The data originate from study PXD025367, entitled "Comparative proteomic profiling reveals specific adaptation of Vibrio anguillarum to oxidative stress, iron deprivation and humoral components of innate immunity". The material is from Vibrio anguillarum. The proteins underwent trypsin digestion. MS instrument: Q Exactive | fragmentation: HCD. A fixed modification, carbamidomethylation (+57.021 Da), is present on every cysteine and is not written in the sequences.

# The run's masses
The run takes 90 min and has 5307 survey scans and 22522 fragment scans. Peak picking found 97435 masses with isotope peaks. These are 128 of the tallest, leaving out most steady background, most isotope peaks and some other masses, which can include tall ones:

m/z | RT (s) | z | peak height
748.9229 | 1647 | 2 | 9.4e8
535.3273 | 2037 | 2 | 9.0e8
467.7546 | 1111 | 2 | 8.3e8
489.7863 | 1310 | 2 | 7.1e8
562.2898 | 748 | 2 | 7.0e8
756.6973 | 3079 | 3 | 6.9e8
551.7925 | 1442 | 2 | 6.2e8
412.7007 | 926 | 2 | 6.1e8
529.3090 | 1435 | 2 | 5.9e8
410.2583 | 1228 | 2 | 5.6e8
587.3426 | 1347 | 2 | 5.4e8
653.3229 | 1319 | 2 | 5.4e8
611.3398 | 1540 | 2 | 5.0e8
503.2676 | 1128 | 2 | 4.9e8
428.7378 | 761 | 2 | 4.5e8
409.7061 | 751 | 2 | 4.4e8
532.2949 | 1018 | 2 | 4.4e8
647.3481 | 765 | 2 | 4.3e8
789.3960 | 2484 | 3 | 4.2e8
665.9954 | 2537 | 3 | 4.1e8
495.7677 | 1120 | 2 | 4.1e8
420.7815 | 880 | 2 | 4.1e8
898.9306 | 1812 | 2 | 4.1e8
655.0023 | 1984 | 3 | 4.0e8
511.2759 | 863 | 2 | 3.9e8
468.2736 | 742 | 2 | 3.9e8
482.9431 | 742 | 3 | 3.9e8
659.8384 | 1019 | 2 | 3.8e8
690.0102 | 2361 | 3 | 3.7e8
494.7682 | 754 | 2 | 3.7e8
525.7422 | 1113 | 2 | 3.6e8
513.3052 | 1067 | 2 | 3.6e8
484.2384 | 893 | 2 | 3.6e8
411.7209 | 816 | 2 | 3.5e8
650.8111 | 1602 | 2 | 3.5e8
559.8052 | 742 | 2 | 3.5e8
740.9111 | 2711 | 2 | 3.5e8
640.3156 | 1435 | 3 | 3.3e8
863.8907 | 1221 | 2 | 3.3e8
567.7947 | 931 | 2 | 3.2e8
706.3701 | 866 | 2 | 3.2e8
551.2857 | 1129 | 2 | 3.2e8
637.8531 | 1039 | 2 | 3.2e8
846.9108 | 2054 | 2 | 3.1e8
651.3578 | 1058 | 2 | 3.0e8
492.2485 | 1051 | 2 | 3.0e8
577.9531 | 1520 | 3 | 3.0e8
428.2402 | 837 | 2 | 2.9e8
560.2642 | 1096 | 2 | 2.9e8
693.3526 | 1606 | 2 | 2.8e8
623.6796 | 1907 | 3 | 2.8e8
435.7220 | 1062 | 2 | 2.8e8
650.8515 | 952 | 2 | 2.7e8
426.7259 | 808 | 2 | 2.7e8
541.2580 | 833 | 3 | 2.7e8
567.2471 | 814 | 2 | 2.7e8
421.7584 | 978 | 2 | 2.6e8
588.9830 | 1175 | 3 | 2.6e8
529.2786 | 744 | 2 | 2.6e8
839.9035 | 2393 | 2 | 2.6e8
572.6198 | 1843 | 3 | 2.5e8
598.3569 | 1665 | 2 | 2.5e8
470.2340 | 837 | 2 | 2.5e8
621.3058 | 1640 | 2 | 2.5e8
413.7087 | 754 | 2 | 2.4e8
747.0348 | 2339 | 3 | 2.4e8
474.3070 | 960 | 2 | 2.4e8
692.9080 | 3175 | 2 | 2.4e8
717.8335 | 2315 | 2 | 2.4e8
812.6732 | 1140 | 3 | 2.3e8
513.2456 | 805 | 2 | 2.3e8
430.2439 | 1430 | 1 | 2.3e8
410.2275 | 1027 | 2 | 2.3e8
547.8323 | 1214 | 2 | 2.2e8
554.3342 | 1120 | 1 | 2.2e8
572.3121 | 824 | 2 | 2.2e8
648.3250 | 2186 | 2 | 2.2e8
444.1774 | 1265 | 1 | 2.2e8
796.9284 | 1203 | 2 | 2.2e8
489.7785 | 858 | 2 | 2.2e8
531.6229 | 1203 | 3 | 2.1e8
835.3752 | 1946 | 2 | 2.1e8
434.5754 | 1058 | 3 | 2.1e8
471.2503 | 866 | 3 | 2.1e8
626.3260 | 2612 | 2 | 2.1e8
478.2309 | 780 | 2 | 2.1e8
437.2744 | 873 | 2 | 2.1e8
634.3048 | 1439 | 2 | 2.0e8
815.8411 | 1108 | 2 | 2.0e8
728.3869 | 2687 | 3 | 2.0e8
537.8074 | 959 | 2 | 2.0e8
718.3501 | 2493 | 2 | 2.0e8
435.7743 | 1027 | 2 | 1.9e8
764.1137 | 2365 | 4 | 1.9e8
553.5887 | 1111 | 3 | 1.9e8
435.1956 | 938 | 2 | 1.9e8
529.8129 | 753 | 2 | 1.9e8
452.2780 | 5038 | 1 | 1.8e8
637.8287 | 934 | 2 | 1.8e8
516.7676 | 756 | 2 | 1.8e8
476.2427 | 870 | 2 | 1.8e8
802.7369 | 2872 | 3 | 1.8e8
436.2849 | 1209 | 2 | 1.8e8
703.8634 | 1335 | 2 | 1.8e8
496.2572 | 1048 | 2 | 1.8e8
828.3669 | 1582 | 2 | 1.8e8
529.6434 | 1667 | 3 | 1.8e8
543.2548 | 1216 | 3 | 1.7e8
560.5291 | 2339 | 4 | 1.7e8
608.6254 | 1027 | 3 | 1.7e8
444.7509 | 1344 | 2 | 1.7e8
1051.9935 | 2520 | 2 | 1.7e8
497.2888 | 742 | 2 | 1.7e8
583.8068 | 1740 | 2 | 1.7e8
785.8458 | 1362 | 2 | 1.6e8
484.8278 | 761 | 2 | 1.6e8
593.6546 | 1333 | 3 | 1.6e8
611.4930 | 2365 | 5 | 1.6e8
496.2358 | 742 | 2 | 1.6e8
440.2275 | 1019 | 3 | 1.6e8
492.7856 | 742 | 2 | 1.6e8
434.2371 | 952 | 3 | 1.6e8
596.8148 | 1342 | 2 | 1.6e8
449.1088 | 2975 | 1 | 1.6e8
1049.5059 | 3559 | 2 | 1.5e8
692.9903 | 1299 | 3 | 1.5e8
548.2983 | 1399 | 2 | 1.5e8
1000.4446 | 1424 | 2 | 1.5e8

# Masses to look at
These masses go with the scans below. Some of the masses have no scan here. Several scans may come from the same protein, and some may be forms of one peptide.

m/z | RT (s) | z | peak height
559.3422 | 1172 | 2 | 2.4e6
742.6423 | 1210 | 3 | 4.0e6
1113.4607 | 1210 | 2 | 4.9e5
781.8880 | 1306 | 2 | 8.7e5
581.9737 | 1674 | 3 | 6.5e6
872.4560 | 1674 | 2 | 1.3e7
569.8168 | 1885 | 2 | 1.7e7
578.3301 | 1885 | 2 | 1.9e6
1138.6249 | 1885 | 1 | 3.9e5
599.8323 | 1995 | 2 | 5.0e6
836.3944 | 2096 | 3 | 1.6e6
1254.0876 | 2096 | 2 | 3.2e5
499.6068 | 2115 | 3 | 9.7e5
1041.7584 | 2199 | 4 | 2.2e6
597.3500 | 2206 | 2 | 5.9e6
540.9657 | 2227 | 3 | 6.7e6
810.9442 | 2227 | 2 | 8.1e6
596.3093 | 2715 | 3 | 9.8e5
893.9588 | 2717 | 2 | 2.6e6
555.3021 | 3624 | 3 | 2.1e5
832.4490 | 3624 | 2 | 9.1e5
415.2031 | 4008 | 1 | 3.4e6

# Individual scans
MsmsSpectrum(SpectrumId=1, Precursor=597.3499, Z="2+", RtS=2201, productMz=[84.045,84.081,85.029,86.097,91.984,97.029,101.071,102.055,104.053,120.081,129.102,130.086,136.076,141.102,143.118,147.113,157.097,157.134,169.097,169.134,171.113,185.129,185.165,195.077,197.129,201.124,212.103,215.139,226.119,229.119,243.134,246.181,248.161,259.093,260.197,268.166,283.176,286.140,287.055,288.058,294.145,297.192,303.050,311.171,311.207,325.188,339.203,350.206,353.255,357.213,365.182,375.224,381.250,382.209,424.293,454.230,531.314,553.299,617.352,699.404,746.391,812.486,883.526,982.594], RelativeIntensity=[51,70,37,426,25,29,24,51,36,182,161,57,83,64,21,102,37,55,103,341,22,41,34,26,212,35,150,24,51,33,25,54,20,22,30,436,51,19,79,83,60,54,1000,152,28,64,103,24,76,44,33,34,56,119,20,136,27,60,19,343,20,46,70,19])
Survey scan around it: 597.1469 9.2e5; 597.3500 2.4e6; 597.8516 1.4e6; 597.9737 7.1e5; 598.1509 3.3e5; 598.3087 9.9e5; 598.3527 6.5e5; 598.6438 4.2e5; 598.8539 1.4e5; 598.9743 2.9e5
Peak annotations: 84.045 (imm(E-H2O)); 84.081 (imm(K-NH3)); 86.097 (imm(L/I)); 102.055 (imm(E)); 129.102 (y1-H2O+); 130.086 (y1-NH3+); 147.113 (y1+); 212.103 (b2+); 226.119 (internal PAG); 246.181 (y2+); 268.166 (internal PVA); 283.176 (a3+); 286.140 (internal GVE); 311.171 (b3+); 325.188 (internal PAGV); 339.203 (internal IPAG); 350.206 (y7++); 357.213 (y3-H2O+); 375.224 (y3+); 381.250 (internal PVAI); 382.209 (b4+); 454.230 (internal PAGVE); 531.314 (y5+); 553.299 (internal PAGVEV); 699.404 (y7+); 812.486 (y8+); 883.526 (y9+); 982.594 (y10+)
Proposed sequence: [Carbamyl]-APVAIPAGVEVK [leaning]

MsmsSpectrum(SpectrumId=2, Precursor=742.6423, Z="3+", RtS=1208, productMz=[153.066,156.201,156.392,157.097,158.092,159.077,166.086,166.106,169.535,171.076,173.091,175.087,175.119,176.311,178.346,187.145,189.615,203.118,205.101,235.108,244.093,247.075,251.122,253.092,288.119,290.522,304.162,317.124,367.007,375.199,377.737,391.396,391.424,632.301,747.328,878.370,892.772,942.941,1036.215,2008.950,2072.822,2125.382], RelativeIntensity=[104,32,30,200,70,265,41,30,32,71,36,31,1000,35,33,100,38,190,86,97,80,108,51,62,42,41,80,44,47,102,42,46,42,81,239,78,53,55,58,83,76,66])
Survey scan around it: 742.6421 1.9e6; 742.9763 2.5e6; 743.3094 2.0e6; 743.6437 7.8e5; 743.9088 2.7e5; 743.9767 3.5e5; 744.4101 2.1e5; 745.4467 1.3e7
Peak annotations: 158.092 (y1-NH3+); 159.077 (b2+); 175.119 (y1+); 244.093 (internal DQ); 247.075 (internal MD); 253.092 (internal HD); 288.119 (b3+); 304.162 (y2+); 375.199 (y3+); 632.301 (y5+); 747.328 (y6+); 878.370 (y7+)
Proposed sequence: TGEVHDGASTMDFMDQEAER [fairly confident]

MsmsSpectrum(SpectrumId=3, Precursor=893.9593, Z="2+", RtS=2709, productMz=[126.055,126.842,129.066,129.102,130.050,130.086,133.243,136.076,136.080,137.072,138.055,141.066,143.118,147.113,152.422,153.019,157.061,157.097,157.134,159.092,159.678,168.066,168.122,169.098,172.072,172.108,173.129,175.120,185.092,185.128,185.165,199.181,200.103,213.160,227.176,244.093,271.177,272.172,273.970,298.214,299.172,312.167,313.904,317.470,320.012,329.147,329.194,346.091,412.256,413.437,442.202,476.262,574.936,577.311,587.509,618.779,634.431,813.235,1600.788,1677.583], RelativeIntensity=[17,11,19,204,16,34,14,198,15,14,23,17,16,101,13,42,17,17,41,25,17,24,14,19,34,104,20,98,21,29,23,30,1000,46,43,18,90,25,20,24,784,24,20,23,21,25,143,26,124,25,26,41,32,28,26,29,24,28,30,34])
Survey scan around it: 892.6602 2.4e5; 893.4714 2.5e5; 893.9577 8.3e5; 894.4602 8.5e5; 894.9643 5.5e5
Peak annotations: 157.134 (internal IA-CO); 172.108 (a2+); 175.120 (y1+); 185.128 (internal IA); 185.165 (internal VI-CO); 200.103 (b2+); 213.160 (internal VI); 244.093 (internal EN); 271.177 (a3+); 272.172 (y2+); 299.172 (b3+); 312.167 (y3-NH3+); 329.147 (internal AQE); 329.194 (y3+); 412.256 (b4+); 476.262 (y4+); 577.311 (y5+)
Proposed sequence: [Carbamyl]-GVVIAQEENNLTFGPR [fairly confident]

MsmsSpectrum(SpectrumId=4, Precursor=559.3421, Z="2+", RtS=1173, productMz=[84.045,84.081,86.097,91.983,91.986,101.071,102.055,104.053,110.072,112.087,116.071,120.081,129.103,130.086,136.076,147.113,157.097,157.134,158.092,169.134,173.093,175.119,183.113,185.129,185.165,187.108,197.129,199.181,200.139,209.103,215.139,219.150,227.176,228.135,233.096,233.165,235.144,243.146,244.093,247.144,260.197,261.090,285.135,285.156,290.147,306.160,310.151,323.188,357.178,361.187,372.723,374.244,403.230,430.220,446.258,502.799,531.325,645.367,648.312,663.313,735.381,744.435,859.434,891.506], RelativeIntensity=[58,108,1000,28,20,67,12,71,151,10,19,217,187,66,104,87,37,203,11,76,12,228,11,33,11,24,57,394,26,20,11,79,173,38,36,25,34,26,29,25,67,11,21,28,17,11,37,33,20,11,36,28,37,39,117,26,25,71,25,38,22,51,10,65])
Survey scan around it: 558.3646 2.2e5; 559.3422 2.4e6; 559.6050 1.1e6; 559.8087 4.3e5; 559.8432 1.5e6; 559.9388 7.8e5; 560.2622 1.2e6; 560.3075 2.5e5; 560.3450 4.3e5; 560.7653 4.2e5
Peak annotations: 84.081 (imm(K-NH3)); 86.097 (imm(L/I)); 112.087 (imm(R-NH3)); 120.081 (imm(F)); 158.092 (y1-NH3+); 175.119 (y1+); 199.181 (a2+); 219.150 (internal FV-CO); 227.176 (b2+); 243.146 (internal NK); 247.144 (internal FV); 290.147 (y2+); 323.188 (y5++); 361.187 (internal FVN); 372.723 (y6++); 374.244 (b3+); 403.230 (y3+); 446.258 (y7++); 502.799 (y8++); 531.325 (y4+); 645.367 (y5+); 744.435 (y6+); 891.506 (y7+)
Proposed sequence: LIFVNKLDR [confident]

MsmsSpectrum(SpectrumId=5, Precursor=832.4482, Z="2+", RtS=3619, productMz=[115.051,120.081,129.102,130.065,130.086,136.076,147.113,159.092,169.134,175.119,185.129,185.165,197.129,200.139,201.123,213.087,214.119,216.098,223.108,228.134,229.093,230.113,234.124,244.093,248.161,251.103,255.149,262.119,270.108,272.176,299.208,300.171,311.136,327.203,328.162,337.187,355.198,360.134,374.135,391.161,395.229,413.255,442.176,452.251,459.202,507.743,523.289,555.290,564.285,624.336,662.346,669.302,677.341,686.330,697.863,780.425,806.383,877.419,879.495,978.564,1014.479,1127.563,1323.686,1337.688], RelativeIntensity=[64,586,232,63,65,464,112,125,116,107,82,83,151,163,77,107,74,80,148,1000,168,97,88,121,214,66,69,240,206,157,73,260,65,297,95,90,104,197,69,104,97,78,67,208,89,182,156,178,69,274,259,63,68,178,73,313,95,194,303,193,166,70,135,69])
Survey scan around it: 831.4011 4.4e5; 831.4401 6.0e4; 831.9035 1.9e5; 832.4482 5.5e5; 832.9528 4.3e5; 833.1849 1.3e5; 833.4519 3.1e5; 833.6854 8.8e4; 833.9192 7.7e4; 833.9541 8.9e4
Peak annotations: 115.051 (b1+); 120.081 (imm(F)); 129.102 (y1-H2O+); 130.086 (y1-NH3+); 147.113 (y1+); 200.139 (a2+); 201.123 (internal VT); 214.119 (internal VN); 228.134 (b2+); 229.093 (internal NN); 230.113 (internal TAG); 248.161 (y2+); 299.208 (a3+); 327.203 (b3+); 328.162 (internal VNN); 360.134 (internal NNM); 395.229 (y3+); 452.251 (y4+); 459.202 (internal VNNM); 523.289 (y5+); 555.290 (b5+); 624.336 (y6+); 669.302 (b6-NH3+); 686.330 (b6+); 780.425 (y8+); 879.495 (y9+); 978.564 (y10+); 1337.688 (y13+)
Proposed sequence: [Carbamyl]-ALVNNMVVGVTAGFTK [fairly confident]

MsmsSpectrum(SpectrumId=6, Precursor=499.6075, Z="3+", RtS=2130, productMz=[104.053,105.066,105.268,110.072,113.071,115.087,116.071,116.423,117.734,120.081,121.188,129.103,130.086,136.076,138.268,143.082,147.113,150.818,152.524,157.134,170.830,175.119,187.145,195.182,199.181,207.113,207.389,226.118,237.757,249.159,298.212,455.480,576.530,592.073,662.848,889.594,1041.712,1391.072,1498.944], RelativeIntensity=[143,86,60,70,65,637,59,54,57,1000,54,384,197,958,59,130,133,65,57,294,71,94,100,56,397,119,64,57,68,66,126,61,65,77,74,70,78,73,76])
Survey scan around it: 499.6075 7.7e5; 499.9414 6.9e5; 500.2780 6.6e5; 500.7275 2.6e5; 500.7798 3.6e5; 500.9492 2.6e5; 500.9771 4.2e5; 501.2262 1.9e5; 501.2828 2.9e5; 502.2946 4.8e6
Peak annotations: none made
Proposed sequence: unidentified

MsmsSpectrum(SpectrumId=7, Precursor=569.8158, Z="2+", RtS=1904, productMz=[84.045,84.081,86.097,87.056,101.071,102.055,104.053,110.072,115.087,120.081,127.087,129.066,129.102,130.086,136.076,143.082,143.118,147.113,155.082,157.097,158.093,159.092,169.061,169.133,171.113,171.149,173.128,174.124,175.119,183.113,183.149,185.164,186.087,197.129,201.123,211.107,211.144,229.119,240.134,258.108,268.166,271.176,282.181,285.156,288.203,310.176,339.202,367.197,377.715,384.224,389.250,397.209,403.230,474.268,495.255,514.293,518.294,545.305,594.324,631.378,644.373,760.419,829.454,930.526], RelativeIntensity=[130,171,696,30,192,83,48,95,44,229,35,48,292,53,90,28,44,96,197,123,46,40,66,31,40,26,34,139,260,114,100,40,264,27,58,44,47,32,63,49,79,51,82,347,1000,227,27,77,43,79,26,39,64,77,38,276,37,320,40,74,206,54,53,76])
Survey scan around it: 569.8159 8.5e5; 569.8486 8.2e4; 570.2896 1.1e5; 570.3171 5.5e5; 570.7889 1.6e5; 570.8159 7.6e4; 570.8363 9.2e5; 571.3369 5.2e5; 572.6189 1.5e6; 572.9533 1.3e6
Peak annotations: 84.045 (a1+); 86.097 (imm(L/I)); 101.071 (imm(Q)); 115.087 (internal AA-CO); 129.102 (internal VG-CO); 143.082 (internal AA); 143.118 (internal VA-CO); 157.097 (internal VG); 158.093 (y1-NH3+); 171.113 (internal VA); 175.119 (y1+); 183.113 (a2+); 186.087 (internal GQ); 201.123 (internal DI-CO); 211.107 (b2+); 229.119 (internal DI); 258.108 (internal AAD); 271.176 (y2-NH3+); 282.181 (a3+); 285.156 (internal VGQ); 288.203 (y2+); 310.176 (b3+); 339.202 (a4+); 367.197 (b4+); 377.715 (y7-H2O++); 384.224 (internal VVGQ); 403.230 (y3+); 474.268 (y4+); 495.255 (b5+); 514.293 (y10++); 545.305 (y5+); 594.324 (b6+); 644.373 (y6+); 829.454 (y8+)
Proposed sequence: [Gln->pyro-Glu]-QVVGQVAADIR [confident]

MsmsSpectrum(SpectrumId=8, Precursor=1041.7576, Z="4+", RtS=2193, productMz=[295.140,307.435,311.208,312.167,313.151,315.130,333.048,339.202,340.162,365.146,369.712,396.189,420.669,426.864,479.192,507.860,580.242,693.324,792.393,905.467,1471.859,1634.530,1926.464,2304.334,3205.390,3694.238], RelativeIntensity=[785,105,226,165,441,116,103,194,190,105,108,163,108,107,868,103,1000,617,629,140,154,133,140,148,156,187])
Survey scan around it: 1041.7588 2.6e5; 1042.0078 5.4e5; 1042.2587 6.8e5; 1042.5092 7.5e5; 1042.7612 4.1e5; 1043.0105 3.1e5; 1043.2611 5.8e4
Peak annotations: 295.140 (internal PSQ-H2O); 313.151 (internal PSQ); 315.130 (internal NAE); 339.202 (internal LPAG); 340.162 (b4-H2O+); 479.192 (y4+); 580.242 (y5+); 693.324 (y6+); 792.393 (y7+)
Proposed sequence: GNSVSLTLGFSHPVEHELPAGINAECPSQTEIVLTGCDK [tentative]

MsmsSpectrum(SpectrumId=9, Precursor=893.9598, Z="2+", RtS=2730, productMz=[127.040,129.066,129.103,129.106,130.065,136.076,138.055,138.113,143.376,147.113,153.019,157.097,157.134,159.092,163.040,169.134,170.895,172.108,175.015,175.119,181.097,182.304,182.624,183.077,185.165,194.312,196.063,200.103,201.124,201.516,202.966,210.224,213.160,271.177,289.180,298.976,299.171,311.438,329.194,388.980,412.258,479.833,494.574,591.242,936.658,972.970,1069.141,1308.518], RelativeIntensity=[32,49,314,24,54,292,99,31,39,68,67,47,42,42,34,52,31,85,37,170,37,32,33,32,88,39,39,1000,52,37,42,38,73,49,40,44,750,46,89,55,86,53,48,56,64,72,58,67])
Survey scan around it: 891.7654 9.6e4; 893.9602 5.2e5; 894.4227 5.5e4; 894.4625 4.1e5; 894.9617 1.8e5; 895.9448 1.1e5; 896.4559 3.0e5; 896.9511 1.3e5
The same neutral mass and time as scan 3, whose b2+, b3+, b4+ and y3+ recur. So it is probably the same peptide, although on its own this scan gives no match.
Peak annotations: none made
Proposed sequence: unidentified

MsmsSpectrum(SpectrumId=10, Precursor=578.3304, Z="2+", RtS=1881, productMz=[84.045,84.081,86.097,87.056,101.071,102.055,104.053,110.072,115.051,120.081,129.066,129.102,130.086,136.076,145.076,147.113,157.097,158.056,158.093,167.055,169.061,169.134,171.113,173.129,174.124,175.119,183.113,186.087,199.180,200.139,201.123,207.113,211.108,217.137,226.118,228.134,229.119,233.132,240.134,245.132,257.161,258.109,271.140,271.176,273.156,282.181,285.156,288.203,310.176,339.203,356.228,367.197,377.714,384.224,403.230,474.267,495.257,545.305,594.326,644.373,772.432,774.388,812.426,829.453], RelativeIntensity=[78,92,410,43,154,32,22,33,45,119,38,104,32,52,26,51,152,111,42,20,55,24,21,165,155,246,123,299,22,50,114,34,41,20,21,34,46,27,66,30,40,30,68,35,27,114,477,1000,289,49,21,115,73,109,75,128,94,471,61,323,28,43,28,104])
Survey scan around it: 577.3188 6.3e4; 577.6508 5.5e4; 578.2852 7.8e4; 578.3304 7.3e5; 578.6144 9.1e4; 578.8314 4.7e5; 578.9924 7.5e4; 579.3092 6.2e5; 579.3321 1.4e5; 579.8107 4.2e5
Against scan 7, the neutral mass is about 17.03 Da heavier. The peaks in common include that scan's y1+, y2+, y3+, y4+, y5+, y6+ and y8+. Shifted by that mass: scan 7's b2+ to 228.134, b4+ to 384.224.
Peak annotations: 84.045 (imm(Q-NH3)); 86.097 (imm(L/I)); 101.071 (a1+); 129.102 (internal VG-CO); 157.097 (internal VG); 158.093 (y1-NH3+); 171.113 (internal VA); 175.119 (y1+); 186.087 (internal GQ); 200.139 (a2+); 201.123 (internal DI-CO); 211.108 (b2-NH3+); 228.134 (b2+); 229.119 (internal DI); 258.109 (internal AAD); 271.176 (y2-NH3+); 273.156 (y5++); 285.156 (internal VGQ); 288.203 (y2+); 310.176 (b3-NH3+); 356.228 (a4+); 367.197 (b4-NH3+); 377.714 (y7-H2O++); 384.224 (b4+); 403.230 (y3+); 474.267 (y4+); 495.257 (b5-NH3+); 545.305 (y5+); 594.326 (b6-NH3+); 644.373 (y6+); 772.432 (y7+); 812.426 (y8-NH3+); 829.453 (y8+)
Proposed sequence: QVVGQVAADIR [confident]

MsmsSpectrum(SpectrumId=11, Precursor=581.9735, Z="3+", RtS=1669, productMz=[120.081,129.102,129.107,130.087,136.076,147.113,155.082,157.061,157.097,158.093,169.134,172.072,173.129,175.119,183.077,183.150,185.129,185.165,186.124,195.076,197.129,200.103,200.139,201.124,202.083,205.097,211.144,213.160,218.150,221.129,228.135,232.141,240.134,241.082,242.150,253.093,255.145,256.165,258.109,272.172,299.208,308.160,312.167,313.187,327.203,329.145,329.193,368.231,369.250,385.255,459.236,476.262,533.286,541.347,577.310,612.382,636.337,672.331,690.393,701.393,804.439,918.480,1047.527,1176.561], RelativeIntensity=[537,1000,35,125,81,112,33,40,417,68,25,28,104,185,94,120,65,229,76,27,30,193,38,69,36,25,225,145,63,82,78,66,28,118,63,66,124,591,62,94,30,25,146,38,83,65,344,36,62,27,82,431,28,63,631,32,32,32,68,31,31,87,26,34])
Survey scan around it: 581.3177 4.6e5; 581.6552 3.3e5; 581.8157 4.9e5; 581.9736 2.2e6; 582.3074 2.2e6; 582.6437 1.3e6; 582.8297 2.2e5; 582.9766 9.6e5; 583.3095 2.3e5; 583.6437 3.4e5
Compared with scan 3, this peptide measures about 43.01 Da lighter. Shared peaks include scan 3's y1+, y2+, y3+, y4+ and y5+. Moved by the same mass: scan 3's b2+ to 157.097, b3+ to 256.165, b4+ to 369.250.
Peak annotations: 120.081 (imm(F)); 129.102 (a2+); 155.082 (internal GP); 157.097 (b2+); 158.093 (y1-NH3+); 175.119 (y1+); 185.129 (internal IA); 185.165 (internal VI-CO); 200.103 (internal AQ); 200.139 (internal NL-CO); 205.097 (internal FG); 213.160 (internal VI); 228.135 (internal NL); 255.145 (y2-NH3+); 256.165 (b3+); 258.109 (internal QE); 272.172 (y2+); 312.167 (y3-NH3+); 313.187 (internal IAQ); 329.145 (internal AQE); 329.193 (y3+); 369.250 (b4+); 459.236 (y4-NH3+); 476.262 (y4+); 577.310 (y5+); 690.393 (y6+); 804.439 (y7+); 918.480 (y8+); 1047.527 (y9+); 1176.561 (y10+)
Proposed sequence: GVVIAQEENNLTFGPR [confident]

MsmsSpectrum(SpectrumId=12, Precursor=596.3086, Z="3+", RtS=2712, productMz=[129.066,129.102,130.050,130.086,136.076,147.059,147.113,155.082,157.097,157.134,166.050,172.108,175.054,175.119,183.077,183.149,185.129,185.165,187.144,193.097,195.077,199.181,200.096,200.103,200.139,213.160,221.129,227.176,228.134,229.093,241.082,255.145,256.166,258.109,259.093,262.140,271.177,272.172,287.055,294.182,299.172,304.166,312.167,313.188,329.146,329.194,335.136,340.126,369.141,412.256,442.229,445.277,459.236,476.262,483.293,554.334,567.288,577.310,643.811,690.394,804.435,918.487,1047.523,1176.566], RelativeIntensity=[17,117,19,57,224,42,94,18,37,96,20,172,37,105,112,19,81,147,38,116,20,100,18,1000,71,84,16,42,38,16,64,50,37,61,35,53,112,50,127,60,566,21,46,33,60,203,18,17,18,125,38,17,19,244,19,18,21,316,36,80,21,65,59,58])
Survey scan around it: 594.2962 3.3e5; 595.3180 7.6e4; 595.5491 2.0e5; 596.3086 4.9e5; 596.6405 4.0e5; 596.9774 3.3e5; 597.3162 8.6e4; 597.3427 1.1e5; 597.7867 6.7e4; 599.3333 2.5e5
The same neutral mass as scan 3, at another charge and at about the same time. Recurring here: that scan's b2+, b3+, b4+, y1+, y2+, y3+, y4+ and y5+.
Peak annotations: 155.082 (internal GP); 157.134 (internal IA-CO); 172.108 (a2+); 175.119 (y1+); 185.129 (internal IA); 185.165 (internal VI-CO); 200.103 (b2+); 200.139 (internal NL-CO); 213.160 (internal VI); 228.134 (internal NL); 229.093 (internal NN); 241.082 (internal EE-H2O); 255.145 (y2-NH3+); 258.109 (internal QE); 259.093 (internal EE); 271.177 (a3+); 272.172 (y2+); 299.172 (b3+); 312.167 (y3-NH3+); 313.188 (internal IAQ); 329.146 (internal AQE); 329.194 (y3+); 412.256 (b4+); 442.229 (internal IAQE); 459.236 (y4-NH3+); 476.262 (y4+); 483.293 (b5+); 577.310 (y5+); 643.811 (y11-H2O++); 690.394 (y6+); 804.435 (y7+); 918.487 (y8+); 1047.523 (y9+); 1176.566 (y10+)
Proposed sequence: [Carbamyl]-GVVIAQEENNLTFGPR [fairly confident]

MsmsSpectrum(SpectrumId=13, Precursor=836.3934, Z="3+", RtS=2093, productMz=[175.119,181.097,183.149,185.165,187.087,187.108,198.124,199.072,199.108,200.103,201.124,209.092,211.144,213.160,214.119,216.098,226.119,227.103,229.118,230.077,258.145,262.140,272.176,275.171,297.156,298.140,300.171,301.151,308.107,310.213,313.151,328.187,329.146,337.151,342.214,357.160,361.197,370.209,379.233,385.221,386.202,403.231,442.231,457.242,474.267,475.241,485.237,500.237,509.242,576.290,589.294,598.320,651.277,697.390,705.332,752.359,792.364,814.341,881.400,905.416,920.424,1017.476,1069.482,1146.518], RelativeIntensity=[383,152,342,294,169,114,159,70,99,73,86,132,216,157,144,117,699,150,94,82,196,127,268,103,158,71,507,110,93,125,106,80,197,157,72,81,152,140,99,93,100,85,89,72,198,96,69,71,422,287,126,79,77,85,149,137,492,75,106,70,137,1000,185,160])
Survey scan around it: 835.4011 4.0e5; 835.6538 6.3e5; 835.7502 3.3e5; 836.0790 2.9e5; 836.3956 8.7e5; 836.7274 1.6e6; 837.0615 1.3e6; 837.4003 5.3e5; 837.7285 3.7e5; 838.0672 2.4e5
Peak annotations: 175.119 (y1+); 185.165 (a2+); 213.160 (b2+); 214.119 (internal GGV); 230.077 (internal DGG); 301.151 (internal SGGV); 313.151 (internal PQS); 328.187 (b3+); 329.146 (internal DGGV); 361.197 (y2+); 442.231 (b5+); 475.241 (y3+); 500.237 (y8-H2O++); 509.242 (y8++); 576.290 (y4+); 598.320 (b7+); 697.390 (b8+); 705.332 (y5+); 792.364 (y6+); 920.424 (y7+); 1017.476 (y8+); 1146.518 (y9+)
Proposed sequence: VLDGGVGVFCGSGGVEPQSETNWR [confident]

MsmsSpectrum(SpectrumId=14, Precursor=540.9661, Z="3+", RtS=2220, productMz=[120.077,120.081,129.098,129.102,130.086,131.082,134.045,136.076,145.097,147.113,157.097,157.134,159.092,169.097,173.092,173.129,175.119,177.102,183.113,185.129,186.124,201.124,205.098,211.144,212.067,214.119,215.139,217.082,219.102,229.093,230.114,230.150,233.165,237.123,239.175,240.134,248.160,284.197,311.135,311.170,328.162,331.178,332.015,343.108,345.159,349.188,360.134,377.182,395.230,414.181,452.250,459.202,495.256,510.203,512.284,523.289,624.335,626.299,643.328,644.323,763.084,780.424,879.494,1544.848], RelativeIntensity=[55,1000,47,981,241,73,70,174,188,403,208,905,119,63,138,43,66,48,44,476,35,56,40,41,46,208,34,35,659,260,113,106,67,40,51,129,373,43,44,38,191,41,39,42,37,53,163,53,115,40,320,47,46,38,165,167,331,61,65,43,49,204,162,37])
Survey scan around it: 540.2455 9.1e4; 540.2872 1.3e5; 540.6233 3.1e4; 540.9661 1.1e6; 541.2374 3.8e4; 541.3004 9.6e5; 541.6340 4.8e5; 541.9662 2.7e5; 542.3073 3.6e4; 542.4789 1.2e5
Relative to scan 5, the neutral mass is about 43.01 Da lighter. The peaks in common include that scan's y1+, y2+, y3+, y4+, y5+, y6+, y8+ and y9+. Moved by the same mass: scan 5's b2+ to 185.129, b3+ to 284.197, b5+ to 512.284, b6+ to 643.328.
Peak annotations: 120.081 (imm(F)); 129.102 (y1-H2O+); 130.086 (y1-NH3+); 145.097 (internal TA-CO); 147.113 (y1+); 157.097 (internal VG); 157.134 (a2+); 173.092 (internal TA); 173.129 (internal VT-CO); 177.102 (internal GF-CO); 183.113 (internal VT-H2O); 185.129 (b2+); 186.124 (internal VN-CO); 201.124 (internal VT); 205.098 (internal GF); 214.119 (internal VN); 229.093 (internal NN); 230.114 (internal TAG); 230.150 (y2-H2O+); 248.160 (y2+); 284.197 (b3+); 328.162 (internal VNN); 345.159 (internal NMV); 360.134 (internal NNM); 377.182 (internal TAGF); 395.230 (y3+); 452.250 (y4+); 459.202 (internal VNNM); 495.256 (b5-NH3+); 512.284 (b5+); 523.289 (y5+); 624.335 (y6+); 626.299 (b6-NH3+); 643.328 (b6+); 780.424 (y8+); 879.494 (y9+)
Proposed sequence: ALVNNMVVGVTAGFTK [confident]

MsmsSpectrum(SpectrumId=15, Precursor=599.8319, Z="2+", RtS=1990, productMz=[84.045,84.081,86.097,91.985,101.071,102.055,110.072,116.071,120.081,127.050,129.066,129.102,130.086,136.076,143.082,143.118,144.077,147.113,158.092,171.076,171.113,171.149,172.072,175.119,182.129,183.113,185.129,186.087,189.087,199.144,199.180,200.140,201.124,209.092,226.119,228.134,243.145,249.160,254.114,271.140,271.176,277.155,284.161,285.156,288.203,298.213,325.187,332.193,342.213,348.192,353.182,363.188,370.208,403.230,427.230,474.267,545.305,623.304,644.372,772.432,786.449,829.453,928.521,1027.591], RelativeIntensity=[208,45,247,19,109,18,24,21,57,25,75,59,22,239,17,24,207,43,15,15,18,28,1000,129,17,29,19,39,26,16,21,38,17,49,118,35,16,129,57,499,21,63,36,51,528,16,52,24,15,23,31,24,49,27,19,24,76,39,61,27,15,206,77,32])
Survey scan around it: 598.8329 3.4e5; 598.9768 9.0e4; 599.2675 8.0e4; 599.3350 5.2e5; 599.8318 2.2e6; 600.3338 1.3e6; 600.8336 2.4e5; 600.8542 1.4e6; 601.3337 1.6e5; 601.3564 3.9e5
Relative to scan 10, the neutral mass is about 43.00 Da heavier. The peaks in common include that scan's y1+, y2+, y3+, y4+, y5+, y6+, y7+ and y8+. Moved by the same mass: scan 10's b2+ to 271.140, b4+ to 427.230.
Peak annotations: 84.045 (imm(Q-NH3)); 86.097 (imm(L/I)); 101.071 (imm(Q)); 143.082 (internal AA); 143.118 (internal VA-CO); 144.077 (a1+); 158.092 (y1-NH3+); 171.113 (internal VA); 171.149 (internal VV-CO); 172.072 (b1+); 175.119 (y1+); 186.087 (internal GQ); 199.144 (internal VV); 200.140 (internal QV-CO); 228.134 (internal QV); 243.145 (a2+); 254.114 (b2-NH3+); 271.140 (b2+); 271.176 (y2-NH3+); 285.156 (internal VGQ); 288.203 (y2+); 342.213 (a3+); 353.182 (b3-NH3+); 370.208 (b3+); 403.230 (y3+); 427.230 (b4+); 474.267 (y4+); 545.305 (y5+); 644.372 (y6+); 772.432 (y7+); 829.453 (y8+); 928.521 (y9+); 1027.591 (y10+)
Proposed sequence: [Carbamyl]-QVVGQVAADIR [fairly confident]

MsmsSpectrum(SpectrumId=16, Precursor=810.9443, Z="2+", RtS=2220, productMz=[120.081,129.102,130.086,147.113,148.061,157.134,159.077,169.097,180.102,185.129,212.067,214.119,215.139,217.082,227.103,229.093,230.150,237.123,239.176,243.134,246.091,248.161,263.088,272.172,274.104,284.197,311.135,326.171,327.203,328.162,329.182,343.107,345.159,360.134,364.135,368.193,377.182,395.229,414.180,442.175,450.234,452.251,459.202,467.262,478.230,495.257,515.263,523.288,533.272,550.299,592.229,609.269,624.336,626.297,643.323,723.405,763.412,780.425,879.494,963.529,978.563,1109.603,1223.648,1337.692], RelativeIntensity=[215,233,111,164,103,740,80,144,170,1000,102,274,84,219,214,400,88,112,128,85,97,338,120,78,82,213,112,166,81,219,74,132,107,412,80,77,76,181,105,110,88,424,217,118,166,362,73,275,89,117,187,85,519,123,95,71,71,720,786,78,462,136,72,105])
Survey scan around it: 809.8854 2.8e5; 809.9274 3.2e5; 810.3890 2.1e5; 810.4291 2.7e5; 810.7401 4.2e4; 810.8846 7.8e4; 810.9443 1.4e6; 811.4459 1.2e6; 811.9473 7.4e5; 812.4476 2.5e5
The same neutral mass as scan 14, at another charge and at about the same time. The peaks in common include scan 14's y1+, y2+, y3+, y4+, y5+, y6+, y8+ and y9+.
Peak annotations: 120.081 (imm(F)); 129.102 (y1-H2O+); 130.086 (y1-NH3+); 147.113 (y1+); 157.134 (a2+); 185.129 (b2+); 214.119 (internal VN); 229.093 (internal NN); 230.150 (y2-H2O+); 246.091 (internal NM); 248.161 (y2+); 284.197 (b3+); 327.203 (internal LVN); 328.162 (internal VNN); 329.182 (internal GVTA); 345.159 (internal NMV); 360.134 (internal NNM); 377.182 (internal TAGF); 395.229 (y3+); 452.251 (y4+); 459.202 (internal VNNM); 495.257 (b5-NH3+); 523.288 (y5+); 624.336 (y6+); 626.297 (b6-NH3+); 643.323 (b6+); 723.405 (y7+); 780.425 (y8+); 879.494 (y9+); 978.563 (y10+); 1109.603 (y11+); 1223.648 (y12+); 1337.692 (y13+)
Proposed sequence: ALVNNMVVGVTAGFTK [confident]

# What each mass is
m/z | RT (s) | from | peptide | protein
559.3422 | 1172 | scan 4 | LIFVNKLDR | fusA
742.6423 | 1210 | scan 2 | TGEVHDGASTMDFMDQEAER | fusA
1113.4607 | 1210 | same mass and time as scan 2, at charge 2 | TGEVHDGASTMDFMDQEAER | fusA
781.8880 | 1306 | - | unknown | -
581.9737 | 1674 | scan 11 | GVVIAQEENNLTFGPR | rplF
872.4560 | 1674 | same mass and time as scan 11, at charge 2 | GVVIAQEENNLTFGPR | rplF
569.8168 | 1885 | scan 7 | [Gln->pyro-Glu]-QVVGQVAADIR | rplF
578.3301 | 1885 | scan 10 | QVVGQVAADIR | rplF
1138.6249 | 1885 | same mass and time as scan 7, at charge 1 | [Gln->pyro-Glu]-QVVGQVAADIR | rplF
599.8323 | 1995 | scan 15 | [Carbamyl]-QVVGQVAADIR | rplF
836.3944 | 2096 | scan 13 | VLDGGVGVFCGSGGVEPQSETNWR | fusA
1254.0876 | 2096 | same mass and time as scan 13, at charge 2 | VLDGGVGVFCGSGGVEPQSETNWR | fusA
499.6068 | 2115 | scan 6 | unknown | -
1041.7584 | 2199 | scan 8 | GNSVSLTLGFSHPVEHELPAGINAECPSQTEIVLTGCDK (uncertain) | rplF, if the peptide is right
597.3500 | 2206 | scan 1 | [Carbamyl]-APVAIPAGVEVK (uncertain) | rplF, if the peptide is right
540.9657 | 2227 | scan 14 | ALVNNMVVGVTAGFTK | rplF
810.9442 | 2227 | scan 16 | ALVNNMVVGVTAGFTK | rplF
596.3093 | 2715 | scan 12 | [Carbamyl]-GVVIAQEENNLTFGPR | rplF
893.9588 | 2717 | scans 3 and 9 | [Carbamyl]-GVVIAQEENNLTFGPR | rplF
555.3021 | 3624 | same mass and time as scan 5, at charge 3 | [Carbamyl]-ALVNNMVVGVTAGFTK | rplF
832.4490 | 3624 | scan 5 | [Carbamyl]-ALVNNMVVGVTAGFTK | rplF
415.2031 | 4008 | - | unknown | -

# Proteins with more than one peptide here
- Scans 2, 4 and 13: 3 peptides of Elongation factor G (fusA, A0A191W5W9). These scans cover residues 37-56, 95-118 and 128-136 of its 697 residues.
- Scans 3, 5, 7, 10, 11, 12, 14, 15 and 16: 3 peptides of Large ribosomal subunit protein uL6 (rplF, A0A191W6I6). These scans cover residues 40-55, 70-85 and 139-149 of its 177 residues. Scans 1 and 8 may belong here too.